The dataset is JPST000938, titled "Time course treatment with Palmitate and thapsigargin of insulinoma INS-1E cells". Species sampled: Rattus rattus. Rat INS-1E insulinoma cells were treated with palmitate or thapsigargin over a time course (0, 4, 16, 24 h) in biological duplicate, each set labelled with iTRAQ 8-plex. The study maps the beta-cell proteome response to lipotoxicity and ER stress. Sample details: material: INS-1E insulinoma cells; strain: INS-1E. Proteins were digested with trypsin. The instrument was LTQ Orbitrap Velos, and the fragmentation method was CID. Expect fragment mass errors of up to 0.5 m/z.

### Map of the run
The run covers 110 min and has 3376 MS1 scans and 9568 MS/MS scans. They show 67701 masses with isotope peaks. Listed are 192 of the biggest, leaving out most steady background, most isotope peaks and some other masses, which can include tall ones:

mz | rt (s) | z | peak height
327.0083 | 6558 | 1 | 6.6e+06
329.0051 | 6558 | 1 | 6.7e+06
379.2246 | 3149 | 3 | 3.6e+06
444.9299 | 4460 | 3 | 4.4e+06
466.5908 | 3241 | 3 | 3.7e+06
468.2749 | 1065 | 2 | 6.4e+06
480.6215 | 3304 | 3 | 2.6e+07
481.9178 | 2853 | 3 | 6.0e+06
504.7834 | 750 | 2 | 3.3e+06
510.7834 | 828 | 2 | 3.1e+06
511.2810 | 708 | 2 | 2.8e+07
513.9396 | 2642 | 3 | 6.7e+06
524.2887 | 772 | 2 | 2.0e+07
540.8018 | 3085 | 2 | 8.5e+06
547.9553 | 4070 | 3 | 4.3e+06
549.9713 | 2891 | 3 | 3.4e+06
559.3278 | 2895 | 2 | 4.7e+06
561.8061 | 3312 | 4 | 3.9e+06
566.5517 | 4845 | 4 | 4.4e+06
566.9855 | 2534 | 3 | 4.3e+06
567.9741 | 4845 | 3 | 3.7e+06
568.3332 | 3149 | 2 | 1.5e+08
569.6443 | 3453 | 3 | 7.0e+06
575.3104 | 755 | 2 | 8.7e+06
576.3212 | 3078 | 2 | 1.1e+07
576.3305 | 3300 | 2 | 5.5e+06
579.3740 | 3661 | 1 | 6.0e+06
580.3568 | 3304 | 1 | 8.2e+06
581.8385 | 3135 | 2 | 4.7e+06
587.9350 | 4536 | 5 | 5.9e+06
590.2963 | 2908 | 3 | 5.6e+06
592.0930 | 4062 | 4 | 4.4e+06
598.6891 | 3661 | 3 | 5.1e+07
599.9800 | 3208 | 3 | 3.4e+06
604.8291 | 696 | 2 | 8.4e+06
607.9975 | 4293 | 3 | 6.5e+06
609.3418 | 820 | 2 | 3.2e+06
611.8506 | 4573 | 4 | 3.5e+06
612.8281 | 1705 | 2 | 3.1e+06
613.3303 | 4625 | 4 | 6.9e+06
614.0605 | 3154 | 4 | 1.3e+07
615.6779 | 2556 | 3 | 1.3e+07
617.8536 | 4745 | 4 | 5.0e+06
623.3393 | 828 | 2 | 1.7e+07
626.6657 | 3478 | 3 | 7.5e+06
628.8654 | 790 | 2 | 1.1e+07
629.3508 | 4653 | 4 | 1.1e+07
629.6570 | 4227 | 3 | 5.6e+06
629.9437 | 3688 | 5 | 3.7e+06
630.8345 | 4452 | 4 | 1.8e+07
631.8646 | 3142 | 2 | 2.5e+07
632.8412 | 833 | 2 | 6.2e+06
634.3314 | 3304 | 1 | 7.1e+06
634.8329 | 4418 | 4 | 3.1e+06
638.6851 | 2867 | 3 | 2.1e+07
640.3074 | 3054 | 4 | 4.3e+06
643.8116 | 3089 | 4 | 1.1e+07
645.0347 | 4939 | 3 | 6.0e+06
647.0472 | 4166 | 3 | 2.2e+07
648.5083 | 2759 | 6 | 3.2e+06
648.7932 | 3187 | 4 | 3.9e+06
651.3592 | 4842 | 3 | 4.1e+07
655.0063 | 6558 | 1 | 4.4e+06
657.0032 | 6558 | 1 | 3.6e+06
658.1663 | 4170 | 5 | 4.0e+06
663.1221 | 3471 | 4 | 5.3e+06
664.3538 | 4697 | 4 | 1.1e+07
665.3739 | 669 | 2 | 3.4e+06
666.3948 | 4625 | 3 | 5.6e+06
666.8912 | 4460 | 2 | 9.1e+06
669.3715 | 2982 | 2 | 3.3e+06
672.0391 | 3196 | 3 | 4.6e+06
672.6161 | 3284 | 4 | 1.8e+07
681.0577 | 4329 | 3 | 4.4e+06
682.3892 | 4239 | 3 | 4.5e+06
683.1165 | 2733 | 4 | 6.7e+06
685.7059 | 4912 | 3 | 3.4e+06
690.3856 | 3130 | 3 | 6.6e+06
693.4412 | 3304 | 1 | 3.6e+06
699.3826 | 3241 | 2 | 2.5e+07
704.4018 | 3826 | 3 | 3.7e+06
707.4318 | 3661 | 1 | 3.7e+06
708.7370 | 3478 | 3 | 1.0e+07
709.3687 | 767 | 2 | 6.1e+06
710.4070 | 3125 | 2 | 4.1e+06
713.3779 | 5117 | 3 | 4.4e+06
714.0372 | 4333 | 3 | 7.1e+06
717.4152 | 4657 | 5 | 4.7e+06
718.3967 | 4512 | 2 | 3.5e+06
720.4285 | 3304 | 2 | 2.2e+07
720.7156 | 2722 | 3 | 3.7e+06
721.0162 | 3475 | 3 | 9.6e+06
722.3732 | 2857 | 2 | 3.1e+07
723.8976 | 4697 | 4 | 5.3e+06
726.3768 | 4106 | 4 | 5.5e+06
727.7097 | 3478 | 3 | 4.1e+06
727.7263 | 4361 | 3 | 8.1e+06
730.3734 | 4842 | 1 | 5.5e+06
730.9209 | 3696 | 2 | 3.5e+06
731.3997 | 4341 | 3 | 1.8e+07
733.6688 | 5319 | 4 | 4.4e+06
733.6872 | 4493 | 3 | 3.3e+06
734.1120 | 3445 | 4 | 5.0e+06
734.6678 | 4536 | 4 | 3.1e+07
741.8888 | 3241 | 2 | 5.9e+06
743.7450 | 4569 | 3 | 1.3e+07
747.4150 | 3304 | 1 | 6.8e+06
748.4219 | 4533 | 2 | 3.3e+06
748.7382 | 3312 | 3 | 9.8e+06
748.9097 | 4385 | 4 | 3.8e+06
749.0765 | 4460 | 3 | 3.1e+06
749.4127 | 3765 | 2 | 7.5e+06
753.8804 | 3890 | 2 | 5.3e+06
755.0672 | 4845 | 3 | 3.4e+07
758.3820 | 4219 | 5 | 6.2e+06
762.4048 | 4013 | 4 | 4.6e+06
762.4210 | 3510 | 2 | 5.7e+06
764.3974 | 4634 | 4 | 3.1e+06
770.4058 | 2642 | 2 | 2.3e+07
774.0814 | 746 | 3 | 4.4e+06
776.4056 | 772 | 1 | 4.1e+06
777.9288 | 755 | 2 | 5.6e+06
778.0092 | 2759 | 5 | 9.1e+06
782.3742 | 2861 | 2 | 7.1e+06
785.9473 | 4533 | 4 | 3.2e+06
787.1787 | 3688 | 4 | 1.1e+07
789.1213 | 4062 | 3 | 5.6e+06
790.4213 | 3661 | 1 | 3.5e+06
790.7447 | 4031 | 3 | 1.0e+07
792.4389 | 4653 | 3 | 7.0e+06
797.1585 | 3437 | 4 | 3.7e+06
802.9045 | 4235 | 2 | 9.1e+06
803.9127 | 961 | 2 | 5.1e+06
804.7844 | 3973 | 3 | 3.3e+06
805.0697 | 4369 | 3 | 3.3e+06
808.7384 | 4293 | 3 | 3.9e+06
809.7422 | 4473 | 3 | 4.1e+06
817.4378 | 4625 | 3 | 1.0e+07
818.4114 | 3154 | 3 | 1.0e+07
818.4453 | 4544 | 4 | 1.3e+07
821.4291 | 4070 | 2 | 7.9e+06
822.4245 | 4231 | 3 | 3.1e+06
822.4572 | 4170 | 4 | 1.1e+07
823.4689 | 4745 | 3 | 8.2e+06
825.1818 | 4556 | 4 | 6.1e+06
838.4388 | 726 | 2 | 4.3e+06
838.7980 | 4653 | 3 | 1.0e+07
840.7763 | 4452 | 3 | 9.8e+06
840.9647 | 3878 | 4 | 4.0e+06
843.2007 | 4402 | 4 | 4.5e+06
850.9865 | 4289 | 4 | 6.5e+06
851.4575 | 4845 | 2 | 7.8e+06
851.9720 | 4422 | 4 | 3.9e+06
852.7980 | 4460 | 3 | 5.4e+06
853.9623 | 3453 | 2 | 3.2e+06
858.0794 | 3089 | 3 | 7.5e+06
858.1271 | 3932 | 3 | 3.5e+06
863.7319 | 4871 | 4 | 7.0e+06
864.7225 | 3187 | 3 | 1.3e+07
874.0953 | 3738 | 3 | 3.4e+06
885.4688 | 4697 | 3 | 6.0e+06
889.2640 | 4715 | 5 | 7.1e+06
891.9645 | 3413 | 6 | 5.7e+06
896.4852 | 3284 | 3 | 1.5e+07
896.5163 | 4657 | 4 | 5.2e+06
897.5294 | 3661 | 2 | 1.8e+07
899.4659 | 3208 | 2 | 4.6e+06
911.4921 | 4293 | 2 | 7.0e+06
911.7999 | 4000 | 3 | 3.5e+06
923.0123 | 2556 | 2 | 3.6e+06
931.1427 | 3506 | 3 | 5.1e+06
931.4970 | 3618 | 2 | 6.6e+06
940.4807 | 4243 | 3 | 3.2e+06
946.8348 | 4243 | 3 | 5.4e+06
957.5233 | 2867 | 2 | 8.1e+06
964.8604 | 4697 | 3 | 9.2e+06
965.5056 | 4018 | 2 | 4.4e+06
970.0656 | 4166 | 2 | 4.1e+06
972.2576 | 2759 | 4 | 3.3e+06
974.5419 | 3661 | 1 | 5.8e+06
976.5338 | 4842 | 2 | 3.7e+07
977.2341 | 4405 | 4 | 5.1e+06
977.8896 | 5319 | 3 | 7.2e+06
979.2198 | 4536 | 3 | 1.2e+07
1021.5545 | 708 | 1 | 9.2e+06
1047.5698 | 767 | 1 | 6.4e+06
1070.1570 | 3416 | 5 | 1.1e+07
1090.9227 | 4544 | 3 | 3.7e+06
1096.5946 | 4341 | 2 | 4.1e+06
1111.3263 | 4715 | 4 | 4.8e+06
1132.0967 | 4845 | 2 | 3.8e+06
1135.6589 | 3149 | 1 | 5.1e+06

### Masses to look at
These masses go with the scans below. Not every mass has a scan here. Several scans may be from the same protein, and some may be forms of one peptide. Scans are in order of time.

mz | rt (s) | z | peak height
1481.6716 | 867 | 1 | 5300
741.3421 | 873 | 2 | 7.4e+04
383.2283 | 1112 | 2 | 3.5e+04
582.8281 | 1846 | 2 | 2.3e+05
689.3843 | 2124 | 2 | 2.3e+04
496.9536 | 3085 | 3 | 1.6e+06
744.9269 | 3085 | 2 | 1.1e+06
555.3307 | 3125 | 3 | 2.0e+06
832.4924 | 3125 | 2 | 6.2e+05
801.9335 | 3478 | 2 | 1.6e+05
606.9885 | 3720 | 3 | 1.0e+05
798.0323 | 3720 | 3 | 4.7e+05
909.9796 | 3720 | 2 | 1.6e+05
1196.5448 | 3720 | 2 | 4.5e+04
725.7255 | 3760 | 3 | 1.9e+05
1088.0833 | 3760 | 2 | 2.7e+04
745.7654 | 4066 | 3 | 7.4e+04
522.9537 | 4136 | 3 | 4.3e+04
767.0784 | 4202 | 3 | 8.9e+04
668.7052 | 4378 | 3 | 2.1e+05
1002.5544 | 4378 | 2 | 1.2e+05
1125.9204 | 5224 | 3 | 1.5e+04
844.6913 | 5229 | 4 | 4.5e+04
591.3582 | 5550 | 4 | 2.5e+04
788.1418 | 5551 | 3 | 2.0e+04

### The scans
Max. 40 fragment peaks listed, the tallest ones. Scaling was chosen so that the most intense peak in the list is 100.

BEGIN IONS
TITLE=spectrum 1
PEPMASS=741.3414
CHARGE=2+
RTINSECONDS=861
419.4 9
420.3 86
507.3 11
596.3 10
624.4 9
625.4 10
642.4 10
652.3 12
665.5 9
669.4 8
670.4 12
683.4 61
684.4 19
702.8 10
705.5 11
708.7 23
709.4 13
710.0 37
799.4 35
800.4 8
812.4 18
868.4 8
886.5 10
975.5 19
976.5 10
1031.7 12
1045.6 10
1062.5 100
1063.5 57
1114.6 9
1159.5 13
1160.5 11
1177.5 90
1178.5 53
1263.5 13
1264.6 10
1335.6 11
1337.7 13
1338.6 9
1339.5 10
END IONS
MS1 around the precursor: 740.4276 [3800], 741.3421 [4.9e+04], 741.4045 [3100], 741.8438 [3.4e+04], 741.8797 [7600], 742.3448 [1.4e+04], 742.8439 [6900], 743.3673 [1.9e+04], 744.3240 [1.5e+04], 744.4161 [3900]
Top hit: (itraq8)-DSYESYGNSR
Conf.: 99%
From: RNA-binding motif protein, X chromosome (Rbmx, Q4V898, Rattus norvegicus) (or a close relative)
Peak annotations: 596.3: y5, 683.4: y6, 812.4: y7, 975.5: y8, 1062.5: y9, 420.3: b1, 507.3: b2, 670.4: b3, 799.4: b4, 886.5: b5, 1045.6: y9-NH3, 652.3: b3-H2O, 868.4: b5-H2O, 642.4: a3, 684.4: y6 iso1, 800.4: b4 iso1, 976.5: y8 iso1, 1063.5: y9 iso1

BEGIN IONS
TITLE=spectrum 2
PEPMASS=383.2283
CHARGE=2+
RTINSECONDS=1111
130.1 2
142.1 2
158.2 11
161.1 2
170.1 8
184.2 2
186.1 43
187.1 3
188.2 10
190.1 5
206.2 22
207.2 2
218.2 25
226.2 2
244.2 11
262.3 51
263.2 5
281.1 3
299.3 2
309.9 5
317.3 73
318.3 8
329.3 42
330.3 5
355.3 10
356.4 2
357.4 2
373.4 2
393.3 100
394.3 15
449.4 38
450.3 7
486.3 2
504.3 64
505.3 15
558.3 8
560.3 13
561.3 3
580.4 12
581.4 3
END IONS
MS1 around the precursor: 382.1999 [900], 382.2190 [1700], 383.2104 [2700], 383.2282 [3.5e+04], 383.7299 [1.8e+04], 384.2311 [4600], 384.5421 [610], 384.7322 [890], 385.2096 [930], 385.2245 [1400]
Top hit: unassigned

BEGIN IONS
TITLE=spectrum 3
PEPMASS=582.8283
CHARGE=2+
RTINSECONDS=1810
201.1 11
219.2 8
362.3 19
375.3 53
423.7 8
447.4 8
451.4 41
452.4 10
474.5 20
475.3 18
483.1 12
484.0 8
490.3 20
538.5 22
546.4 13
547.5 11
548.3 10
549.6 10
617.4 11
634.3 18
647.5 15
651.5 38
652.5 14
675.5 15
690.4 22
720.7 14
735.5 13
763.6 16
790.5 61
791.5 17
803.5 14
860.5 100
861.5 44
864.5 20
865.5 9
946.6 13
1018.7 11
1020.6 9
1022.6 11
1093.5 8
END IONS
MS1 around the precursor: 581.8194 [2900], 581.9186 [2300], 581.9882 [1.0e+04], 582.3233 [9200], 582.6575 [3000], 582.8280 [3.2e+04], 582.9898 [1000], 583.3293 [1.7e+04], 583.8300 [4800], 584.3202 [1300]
Top hit: (itraq8)-GLAEDVTR
Conf.: 98%
From: Paralemmin-1 (Palm, Q920Q0, Rattus norvegicus)
Peak annotations: 375.3: y3, 490.3: y4, 690.4: y6, 803.5: y7, 362.3: b1, 475.3: b2, 546.4: b3, 675.5: b4, 790.5: b5, 447.4: a2, 791.5: b5 iso1

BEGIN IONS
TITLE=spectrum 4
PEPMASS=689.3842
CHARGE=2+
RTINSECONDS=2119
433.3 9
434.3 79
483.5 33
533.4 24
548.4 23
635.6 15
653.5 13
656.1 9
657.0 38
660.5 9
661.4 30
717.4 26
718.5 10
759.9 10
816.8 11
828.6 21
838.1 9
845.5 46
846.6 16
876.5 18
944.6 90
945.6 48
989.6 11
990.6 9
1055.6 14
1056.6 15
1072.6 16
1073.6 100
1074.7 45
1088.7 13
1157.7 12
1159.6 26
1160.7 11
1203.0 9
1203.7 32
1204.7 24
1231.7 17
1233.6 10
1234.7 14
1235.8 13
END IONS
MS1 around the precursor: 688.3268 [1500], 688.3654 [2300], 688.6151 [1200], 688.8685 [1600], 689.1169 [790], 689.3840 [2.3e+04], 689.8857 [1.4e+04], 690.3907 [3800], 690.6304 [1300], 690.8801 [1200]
Top hit: (itraq8)-EVQSQLVDR
Conf.: 99%
From: Cellular inhibitor of PP2A (Cip2a, D3ZF50, Rattus norvegicus)
Peak annotations: 717.4: y6, 845.5: y7, 944.6: y8, 434.3: b1, 533.4: b2, 661.4: b3, 876.5: b5, 989.6: b6, 1088.7: b7, 1203.7: b8, 718.5: y6 iso1, 846.6: y7 iso1, 945.6: y8 iso1, 1204.7: b8 iso1

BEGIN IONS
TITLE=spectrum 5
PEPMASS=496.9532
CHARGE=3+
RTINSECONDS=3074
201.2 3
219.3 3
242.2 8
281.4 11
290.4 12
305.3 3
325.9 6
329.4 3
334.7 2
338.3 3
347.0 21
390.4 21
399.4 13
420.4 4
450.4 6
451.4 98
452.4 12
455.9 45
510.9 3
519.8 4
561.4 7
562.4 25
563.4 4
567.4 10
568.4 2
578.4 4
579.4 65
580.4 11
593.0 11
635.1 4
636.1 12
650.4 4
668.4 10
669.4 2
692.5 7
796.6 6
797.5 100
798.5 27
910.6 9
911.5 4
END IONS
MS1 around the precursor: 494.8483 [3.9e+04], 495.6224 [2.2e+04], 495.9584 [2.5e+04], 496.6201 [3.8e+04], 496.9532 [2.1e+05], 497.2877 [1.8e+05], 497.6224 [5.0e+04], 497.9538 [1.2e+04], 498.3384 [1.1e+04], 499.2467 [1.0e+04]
Top hit: (itraq8)-DFTELQK(itraq8)
Conf.: 99%
From: Microtubule-actin cross-linking factor 1 (Macf1, D3ZHV2, Rattus norvegicus)
Peak annotations: 451.4: y1, 579.4: y2, 290.4: y2++, 692.5: y3, 347.0: y3++, 420.4: b1, 567.4: b2, 668.4: b3, 797.5: b4, 399.4: b4++, 910.6: b5, 455.9: b5++, 519.8: b6++, 561.4: y2-H2O, 562.4: y2-NH3, 650.4: b3-H2O, 390.4: b4-H2O++, 510.9: b6-H2O++, 452.4: y1 iso1, 563.4: y2-NH3 iso1, 568.4: b2 iso1, 580.4: y2 iso1, 669.4: b3 iso1, 798.5: b4 iso1, 911.5: b5 iso1

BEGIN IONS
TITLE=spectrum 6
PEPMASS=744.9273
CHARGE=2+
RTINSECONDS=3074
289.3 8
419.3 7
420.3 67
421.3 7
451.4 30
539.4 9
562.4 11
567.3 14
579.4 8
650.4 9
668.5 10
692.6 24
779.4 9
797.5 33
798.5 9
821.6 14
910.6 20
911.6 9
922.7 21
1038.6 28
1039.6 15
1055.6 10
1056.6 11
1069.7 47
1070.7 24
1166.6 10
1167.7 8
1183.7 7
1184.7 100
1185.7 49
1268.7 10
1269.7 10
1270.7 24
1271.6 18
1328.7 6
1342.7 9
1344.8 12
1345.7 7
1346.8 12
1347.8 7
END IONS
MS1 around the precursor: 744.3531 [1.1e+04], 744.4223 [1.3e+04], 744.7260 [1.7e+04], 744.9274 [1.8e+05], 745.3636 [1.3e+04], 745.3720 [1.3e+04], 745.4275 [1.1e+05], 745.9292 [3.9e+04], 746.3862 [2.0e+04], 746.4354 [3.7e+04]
The same neutral mass as scan 5, at another charge and at about the same time. The peaks in common include scan 5's b1, b2, b3, b4, b5, y1, y2 and y3.
Top hit: (itraq8)-DFTELQK(itraq8)
Conf.: 99%
From: Microtubule-actin cross-linking factor 1 (Macf1, D3ZHV2, Rattus norvegicus)
Peak annotations: 451.4: y1, 579.4: y2, 692.6: y3, 821.6: y4, 922.7: y5, 1069.7: y6, 420.3: b1, 567.3: b2, 668.5: b3, 797.5: b4, 910.6: b5, 1038.6: b6, 562.4: y2-NH3, 650.4: b3-H2O, 539.4: a2, 421.3: b1 iso1, 798.5: b4 iso1, 911.6: b5 iso1, 1039.6: b6 iso1, 1070.7: y6 iso1

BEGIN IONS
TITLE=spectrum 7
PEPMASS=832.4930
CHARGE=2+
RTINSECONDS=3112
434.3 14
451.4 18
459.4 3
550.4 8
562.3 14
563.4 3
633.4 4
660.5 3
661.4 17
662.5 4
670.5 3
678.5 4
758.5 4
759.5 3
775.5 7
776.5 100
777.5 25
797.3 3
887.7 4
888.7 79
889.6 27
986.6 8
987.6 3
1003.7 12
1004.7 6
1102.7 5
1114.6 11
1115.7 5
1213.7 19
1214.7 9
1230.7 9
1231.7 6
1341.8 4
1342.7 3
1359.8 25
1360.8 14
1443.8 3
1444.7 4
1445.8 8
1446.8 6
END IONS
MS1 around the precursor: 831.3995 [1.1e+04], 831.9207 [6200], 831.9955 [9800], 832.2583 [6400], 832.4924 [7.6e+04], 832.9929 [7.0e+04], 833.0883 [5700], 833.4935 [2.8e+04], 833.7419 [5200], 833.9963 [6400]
Top hit: (itraq8)-EQVDPLQVK(itraq8)
Conf.: 99%
From: Microtubule-actin cross-linking factor 1 (Macf1, D3ZHV2, Rattus norvegicus)
Peak annotations: 451.4: y1, 550.4: y2, 678.5: y3, 888.7: y5, 1003.7: y6, 1102.7: y7, 1230.7: y8, 434.3: b1, 562.3: b2, 661.4: b3, 776.5: b4, 1114.6: b7, 1213.7: b8, 660.5: y3-H2O, 758.5: b4-H2O, 633.4: a3, 563.4: b2 iso1, 662.5: b3 iso1, 777.5: b4 iso1, 889.6: y5 iso1, 1004.7: y6 iso1, 1115.7: b7 iso1, 1214.7: b8 iso1, 1231.7: y8 iso1

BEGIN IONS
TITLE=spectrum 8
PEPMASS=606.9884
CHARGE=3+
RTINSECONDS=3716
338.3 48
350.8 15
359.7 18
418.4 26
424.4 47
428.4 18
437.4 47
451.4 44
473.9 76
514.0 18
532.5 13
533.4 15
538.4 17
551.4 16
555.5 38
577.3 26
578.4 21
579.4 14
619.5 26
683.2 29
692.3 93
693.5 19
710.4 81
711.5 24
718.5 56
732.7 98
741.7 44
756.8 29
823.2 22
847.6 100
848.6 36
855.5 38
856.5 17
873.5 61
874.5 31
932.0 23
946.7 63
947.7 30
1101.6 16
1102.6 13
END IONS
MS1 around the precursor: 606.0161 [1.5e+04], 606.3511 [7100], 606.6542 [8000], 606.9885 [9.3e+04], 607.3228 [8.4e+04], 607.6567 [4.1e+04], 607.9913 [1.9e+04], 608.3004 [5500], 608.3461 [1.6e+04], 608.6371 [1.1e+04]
Top hit: (itraq8)-INSVEVYDGTVYR
Conf.: 99%
From: Inactive tyrosine-protein kinase 7 (Ptk7, A0A8I6ALM9, Rattus norvegicus)
Peak annotations: 338.3: y2, 437.4: y3, 538.4: y4, 710.4: y6, 873.5: y7, 1101.6: y9, 551.4: y9++, 418.4: b1, 532.5: b2, 619.5: b3, 718.5: b4, 847.6: b5, 946.7: b6, 473.9: b6++, 555.5: b7++, 741.7: b11++, 823.2: b12++, 577.3: y5-H2O, 428.4: y7-H2O++, 683.2: b10-H2O++, 732.7: b11-H2O++, 711.5: y6 iso1, 848.6: b5 iso1, 874.5: y7 iso1, 947.7: b6 iso1, 1102.6: y9 iso1

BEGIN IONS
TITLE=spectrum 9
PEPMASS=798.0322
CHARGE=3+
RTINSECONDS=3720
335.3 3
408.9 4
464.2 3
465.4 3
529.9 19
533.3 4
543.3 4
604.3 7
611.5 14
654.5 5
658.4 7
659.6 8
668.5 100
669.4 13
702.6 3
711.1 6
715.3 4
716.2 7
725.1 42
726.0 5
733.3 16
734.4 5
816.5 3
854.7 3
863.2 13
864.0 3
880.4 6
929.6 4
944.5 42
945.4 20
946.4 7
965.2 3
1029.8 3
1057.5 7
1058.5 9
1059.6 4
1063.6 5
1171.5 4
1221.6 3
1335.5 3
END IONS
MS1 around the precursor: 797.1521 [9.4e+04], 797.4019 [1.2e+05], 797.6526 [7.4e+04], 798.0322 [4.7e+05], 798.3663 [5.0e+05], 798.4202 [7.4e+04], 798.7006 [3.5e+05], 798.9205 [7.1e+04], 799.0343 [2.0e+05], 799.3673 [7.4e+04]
Top hit: (itraq8)-THN(deam)SALEYNIFEGM(ox)EC(cam)R
Conf.: 98%
From: Dihydropyrimidinase-related protein 2 (Dpysl2, P47942, Rattus norvegicus)
Peak annotations: 335.3: y2, 464.2: y3, 944.5: y7, 1057.5: y8, 1171.5: y9, 543.3: b2, 658.4: b3, 816.5: b5, 408.9: b5++, 929.6: b6, 465.4: b6++, 1058.5: b7, 1221.6: b8, 611.5: b8++, 725.1: b10++, 863.2: b12++, 965.2: b14++, 1029.8: b15++, 659.6: b9-H2O++ or y10-NH3++, 945.4: y7 iso1, 1059.6: b7 iso1

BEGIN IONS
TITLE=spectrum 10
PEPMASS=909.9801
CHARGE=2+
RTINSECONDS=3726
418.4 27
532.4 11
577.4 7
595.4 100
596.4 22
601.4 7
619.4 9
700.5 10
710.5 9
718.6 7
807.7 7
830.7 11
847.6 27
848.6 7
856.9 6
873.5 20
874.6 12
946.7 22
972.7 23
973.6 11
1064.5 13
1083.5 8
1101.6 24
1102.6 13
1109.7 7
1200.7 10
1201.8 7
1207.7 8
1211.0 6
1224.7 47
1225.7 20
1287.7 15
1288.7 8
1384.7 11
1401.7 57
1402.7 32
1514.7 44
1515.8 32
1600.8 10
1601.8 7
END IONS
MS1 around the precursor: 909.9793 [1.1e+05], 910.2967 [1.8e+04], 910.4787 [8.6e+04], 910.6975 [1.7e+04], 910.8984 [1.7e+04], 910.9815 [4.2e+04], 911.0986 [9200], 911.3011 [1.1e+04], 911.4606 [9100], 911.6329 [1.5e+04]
Same neutral mass as scan 8, at another charge and at about the same time. Recurring here: that scan's b2, b3, b4, b5, b6, y6, y7 and y9.
Top hit: (itraq8)-INSVEVYDGTVYR
Conf.: 99%
From: Inactive tyrosine-protein kinase 7 (Ptk7, A0A8I6ALM9, Rattus norvegicus)
Peak annotations: 595.4: y5, 710.5: y6, 873.5: y7, 972.7: y8, 1101.6: y9, 1200.7: y10, 1287.7: y11, 1401.7: y12, 418.4: b1, 532.4: b2, 619.4: b3, 718.6: b4, 847.6: b5, 946.7: b6, 1109.7: b7, 1224.7: b8, 577.4: y5-H2O, 1083.5: y9-H2O, 1384.7: y12-NH3, 601.4: b3-H2O, 700.5: b4-H2O, 1207.7: b8-NH3, 596.4: y5 iso1, 848.6: b5 iso1, 874.6: y7 iso1, 973.6: y8 iso1, 1102.6: y9 iso1, 1201.8: y10 iso1, 1225.7: b8 iso1, 1288.7: y11 iso1, 1402.7: y12 iso1

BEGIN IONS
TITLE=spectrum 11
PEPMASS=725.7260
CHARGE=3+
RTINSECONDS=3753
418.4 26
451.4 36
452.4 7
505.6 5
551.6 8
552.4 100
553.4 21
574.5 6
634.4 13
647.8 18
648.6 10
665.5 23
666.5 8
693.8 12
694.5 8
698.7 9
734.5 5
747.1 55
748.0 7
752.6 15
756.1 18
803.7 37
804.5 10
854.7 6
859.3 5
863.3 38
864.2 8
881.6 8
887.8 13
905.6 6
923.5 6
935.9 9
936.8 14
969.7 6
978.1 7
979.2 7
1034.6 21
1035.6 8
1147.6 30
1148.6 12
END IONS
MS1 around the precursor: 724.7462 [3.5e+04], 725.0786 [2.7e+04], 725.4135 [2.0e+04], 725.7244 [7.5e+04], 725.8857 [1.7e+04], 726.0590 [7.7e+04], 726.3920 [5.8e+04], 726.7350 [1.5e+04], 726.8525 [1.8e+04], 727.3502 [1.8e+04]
Top hit: (itraq8)-ISESPSEIM(ox)ESLTK(itraq8)
Conf.: 99%
From: E3 ubiquitin-protein ligase HUWE1 (Huwe1, P51593, Rattus norvegicus)
Peak annotations: 451.4: y1, 552.4: y2, 665.5: y3, 752.6: y4, 881.6: y5, 418.4: b1, 634.4: b3, 905.6: b6, 1034.6: b7, 1147.6: b8, 574.5: b8++, 647.8: b9++, 756.1: b11++, 863.3: b13++, 734.5: y4-H2O, 747.1: b11-H2O++, 803.7: b12-H2O++, 452.4: y1 iso1, 553.4: y2 iso1, 666.5: y3 iso1, 1035.6: b7 iso1, 1148.6: b8 iso1

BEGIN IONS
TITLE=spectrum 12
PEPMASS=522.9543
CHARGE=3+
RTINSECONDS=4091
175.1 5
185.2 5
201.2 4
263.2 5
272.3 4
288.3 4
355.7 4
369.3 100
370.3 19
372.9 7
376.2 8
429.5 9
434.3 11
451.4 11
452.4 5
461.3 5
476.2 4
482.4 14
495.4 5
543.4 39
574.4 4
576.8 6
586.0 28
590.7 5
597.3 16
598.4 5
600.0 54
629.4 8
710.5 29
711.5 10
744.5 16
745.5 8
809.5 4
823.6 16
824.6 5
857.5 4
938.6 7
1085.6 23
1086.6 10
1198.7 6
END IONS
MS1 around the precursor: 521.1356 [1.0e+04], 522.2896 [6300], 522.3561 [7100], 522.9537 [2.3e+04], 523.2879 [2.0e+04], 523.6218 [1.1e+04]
Top hit: (itraq8)-EYLLDM(ox)IPPR
Conf.: 99%
From: GATA zinc finger domain containing 2A (Gatad2a, A0ABK0LDI1, Rattus norvegicus)
Peak annotations: 175.1: y1, 272.3: y2, 369.3: y3, 185.2: y3++, 482.4: y4, 629.4: y5, 744.5: y6, 372.9: y6++, 857.5: y7, 429.5: y7++, 434.3: b1, 597.3: b2, 710.5: b3, 823.6: b4, 938.6: b5, 1085.6: b6, 543.4: b6++, 1198.7: b7, 600.0: b7++, 370.3: y3 iso1, 598.4: b2 iso1, 711.5: b3 iso1, 745.5: y6 iso1, 824.6: b4 iso1, 1086.6: b6 iso1

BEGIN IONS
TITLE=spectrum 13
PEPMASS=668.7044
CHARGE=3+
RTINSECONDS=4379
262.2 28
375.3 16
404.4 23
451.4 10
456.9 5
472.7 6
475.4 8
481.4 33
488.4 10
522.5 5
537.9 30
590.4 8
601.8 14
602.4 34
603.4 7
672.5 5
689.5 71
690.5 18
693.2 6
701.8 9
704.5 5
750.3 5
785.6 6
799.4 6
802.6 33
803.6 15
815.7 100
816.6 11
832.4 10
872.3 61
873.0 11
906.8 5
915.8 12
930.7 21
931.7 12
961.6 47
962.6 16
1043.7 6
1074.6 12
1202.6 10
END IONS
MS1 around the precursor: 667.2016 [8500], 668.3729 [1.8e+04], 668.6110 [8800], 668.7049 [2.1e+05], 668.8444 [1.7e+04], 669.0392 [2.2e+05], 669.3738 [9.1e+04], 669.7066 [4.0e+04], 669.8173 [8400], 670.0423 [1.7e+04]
Top hit: (itraq8)-VADNQELQLSNLLSR
Conf.: 99%
From: Telomerase-binding protein EST1A (Smg6, A6HGP2, Rattus norvegicus)
Peak annotations: 262.2: y2, 375.3: y3, 488.4: y4, 602.4: y5, 689.5: y6, 802.6: y7, 930.7: y8, 1043.7: y9, 522.5: y9++, 404.4: b1, 475.4: b2, 590.4: b3, 704.5: b4, 832.4: b5, 961.6: b6, 481.4: b6++, 1074.6: b7, 537.9: b7++, 1202.6: b8, 601.8: b8++, 701.8: b10++, 815.7: b12++, 872.3: b13++, 915.8: b14++, 672.5: y6-NH3, 785.6: y7-NH3, 456.9: y8-H2O++, 906.8: b14-H2O++, 603.4: y5 iso1, 690.5: y6 iso1, 803.6: y7 iso1, 931.7: y8 iso1, 962.6: b6 iso1

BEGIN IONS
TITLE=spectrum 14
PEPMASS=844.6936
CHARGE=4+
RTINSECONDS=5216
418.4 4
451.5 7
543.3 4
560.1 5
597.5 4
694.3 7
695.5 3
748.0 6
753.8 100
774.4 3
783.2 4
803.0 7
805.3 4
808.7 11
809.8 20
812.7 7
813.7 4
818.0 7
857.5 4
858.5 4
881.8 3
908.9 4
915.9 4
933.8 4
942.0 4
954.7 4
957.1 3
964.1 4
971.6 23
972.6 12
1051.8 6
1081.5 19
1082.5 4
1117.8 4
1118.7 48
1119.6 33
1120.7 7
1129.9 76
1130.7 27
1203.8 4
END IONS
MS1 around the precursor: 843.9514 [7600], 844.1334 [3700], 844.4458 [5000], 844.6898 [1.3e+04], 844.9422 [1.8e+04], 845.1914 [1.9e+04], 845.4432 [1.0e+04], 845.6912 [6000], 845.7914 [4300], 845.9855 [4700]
Top hit: (itraq8)-LFEYGGFPPEANYLFLGDYVDRGK(itraq8)
Conf.: 90%
From: Serine/threonine-protein phosphatase PP1-beta catalytic subunit (Ppp1cb, P62142, Rattus norvegicus)
Peak annotations: 451.5: y1, 1081.5: y16++, 1129.9: y17++, 753.8: y17+++, 418.4: b1, 694.3: b3, 857.5: b4, 971.6: b6, 1118.7: b7, 695.5: b3 iso1, 972.6: b6 iso1, 1119.6: b7 iso1

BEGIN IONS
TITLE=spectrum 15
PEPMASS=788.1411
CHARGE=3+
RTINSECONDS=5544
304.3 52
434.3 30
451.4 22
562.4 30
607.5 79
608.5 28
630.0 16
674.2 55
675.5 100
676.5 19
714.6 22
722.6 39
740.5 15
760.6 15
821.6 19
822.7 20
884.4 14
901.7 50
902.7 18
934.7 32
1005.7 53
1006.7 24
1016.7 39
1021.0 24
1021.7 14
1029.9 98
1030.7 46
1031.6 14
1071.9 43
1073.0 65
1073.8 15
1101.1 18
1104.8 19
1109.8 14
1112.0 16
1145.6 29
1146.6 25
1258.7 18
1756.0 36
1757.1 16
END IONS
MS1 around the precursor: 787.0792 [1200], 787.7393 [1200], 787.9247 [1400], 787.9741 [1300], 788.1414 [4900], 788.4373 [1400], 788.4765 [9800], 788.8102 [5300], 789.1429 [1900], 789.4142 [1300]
Top hit: (itraq8)-EQLLLDELVALVDK(itraq8)R
Conf.: 99%
From: EH domain binding protein 1 (Ehbp1, F1LVX2, Rattus norvegicus)
Peak annotations: 607.5: y2, 304.3: y2++, 722.6: y3, 821.6: y4, 934.7: y5, 1005.7: y6, 1104.8: y7, 674.2: y9++, 434.3: b1, 562.4: b2, 675.5: b3, 901.7: b5, 451.4: b5++, 1016.7: b6, 1145.6: b7, 1258.7: b8, 630.0: b8++, 1756.0: b13, 760.6: a4, 608.5: y2 iso1, 676.5: b3 iso1, 902.7: b5 iso1, 1006.7: y6 iso1, 1146.6: b7 iso1, 1757.1: b13 iso1

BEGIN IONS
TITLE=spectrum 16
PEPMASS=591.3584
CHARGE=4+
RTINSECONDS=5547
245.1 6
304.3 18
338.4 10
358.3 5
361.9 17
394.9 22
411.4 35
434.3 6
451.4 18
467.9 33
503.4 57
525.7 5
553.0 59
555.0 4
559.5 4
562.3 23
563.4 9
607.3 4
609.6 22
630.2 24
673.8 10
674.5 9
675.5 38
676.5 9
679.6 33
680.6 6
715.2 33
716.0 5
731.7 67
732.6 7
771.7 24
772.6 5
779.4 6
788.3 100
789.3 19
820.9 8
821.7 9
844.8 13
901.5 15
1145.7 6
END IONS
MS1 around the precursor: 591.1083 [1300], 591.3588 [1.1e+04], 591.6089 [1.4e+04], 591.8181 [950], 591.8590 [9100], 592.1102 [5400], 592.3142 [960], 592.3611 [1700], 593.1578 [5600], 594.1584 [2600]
Same neutral mass as scan 15, in a different charge state and at about the same time. Recurring here: scan 15's b5, b5++, b7, b8++, y2, y2++, y4 and y9++.
Top hit: (itraq8)-EQLLLDELVALVDK(itraq8)R
Conf.: 99%
From: EH domain binding protein 1 (Ehbp1, F1LVX2, Rattus norvegicus)
Peak annotations: 607.3: y2, 304.3: y2++, 361.9: y3++, 821.7: y4, 411.4: y4++, 467.9: y5++, 503.4: y6++, 553.0: y7++, 609.6: y8++, 673.8: y9++, 731.7: y10++, 525.7: y11+++, 844.8: y12++, 434.3: b1, 562.3: b2, 675.5: b3, 338.4: b3++, 394.9: b4++, 901.5: b5, 451.4: b5++, 1145.7: b7, 630.2: b8++, 679.6: b9++, 715.2: b10++, 771.7: b11++, 820.9: b12++, 788.3: b4 or y11++, 563.4: b2 iso1, 676.5: b3 iso1

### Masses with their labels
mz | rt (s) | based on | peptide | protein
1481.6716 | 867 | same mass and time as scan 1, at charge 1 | (itraq8)-DSYESYGNSR | Rbmx (or a close relative)
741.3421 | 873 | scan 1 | (itraq8)-DSYESYGNSR | Rbmx (or a close relative)
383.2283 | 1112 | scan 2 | unassigned | -
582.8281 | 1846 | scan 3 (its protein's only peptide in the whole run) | (itraq8)-GLAEDVTR | Palm (rests on one peptide)
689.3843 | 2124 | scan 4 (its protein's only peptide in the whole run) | (itraq8)-EVQSQLVDR | Cip2a (rests on one peptide)
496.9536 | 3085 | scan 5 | (itraq8)-DFTELQK(itraq8) | Macf1
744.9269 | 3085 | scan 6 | (itraq8)-DFTELQK(itraq8) | Macf1
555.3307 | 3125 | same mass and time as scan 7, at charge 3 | (itraq8)-EQVDPLQVK(itraq8) | Macf1
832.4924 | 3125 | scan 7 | (itraq8)-EQVDPLQVK(itraq8) | Macf1
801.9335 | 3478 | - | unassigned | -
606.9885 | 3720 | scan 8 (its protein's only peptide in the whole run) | (itraq8)-INSVEVYDGTVYR | Ptk7 (rests on one peptide)
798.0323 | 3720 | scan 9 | (itraq8)-THN(deam)SALEYNIFEGM(ox)EC(cam)R | Dpysl2
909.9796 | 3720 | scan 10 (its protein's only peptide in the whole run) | (itraq8)-INSVEVYDGTVYR | Ptk7 (rests on one peptide)
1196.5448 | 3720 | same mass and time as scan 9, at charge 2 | (itraq8)-THN(deam)SALEYNIFEGM(ox)EC(cam)R | Dpysl2
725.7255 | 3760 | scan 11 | (itraq8)-ISESPSEIM(ox)ESLTK(itraq8) | Huwe1
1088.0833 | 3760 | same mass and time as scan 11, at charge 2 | (itraq8)-ISESPSEIM(ox)ESLTK(itraq8) | Huwe1
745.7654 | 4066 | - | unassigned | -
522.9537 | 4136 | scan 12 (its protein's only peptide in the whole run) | (itraq8)-EYLLDM(ox)IPPR | Gatad2a (rests on one peptide)
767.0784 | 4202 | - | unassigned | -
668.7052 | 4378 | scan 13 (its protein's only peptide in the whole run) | (itraq8)-VADNQELQLSNLLSR | Smg6 (rests on one peptide)
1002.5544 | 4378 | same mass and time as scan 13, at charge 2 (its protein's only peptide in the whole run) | (itraq8)-VADNQELQLSNLLSR | Smg6 (rests on one peptide)
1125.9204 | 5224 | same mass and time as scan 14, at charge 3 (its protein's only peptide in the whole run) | (itraq8)-LFEYGGFPPEANYLFLGDYVDRGK(itraq8) | Ppp1cb (rests on one peptide)
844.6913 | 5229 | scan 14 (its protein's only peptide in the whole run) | (itraq8)-LFEYGGFPPEANYLFLGDYVDRGK(itraq8) | Ppp1cb (rests on one peptide)
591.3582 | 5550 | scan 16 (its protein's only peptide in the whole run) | (itraq8)-EQLLLDELVALVDK(itraq8)R | Ehbp1 (rests on one peptide)
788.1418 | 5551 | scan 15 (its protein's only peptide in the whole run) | (itraq8)-EQLLLDELVALVDK(itraq8)R | Ehbp1 (rests on one peptide)

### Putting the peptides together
- Scans 5, 6 and 7: 2 peptides of Microtubule-actin cross-linking factor 1 (Macf1, D3ZHV2, Rattus norvegicus). These scans cover residues 2240-2246 and 3215-3223 of its 5430 residues.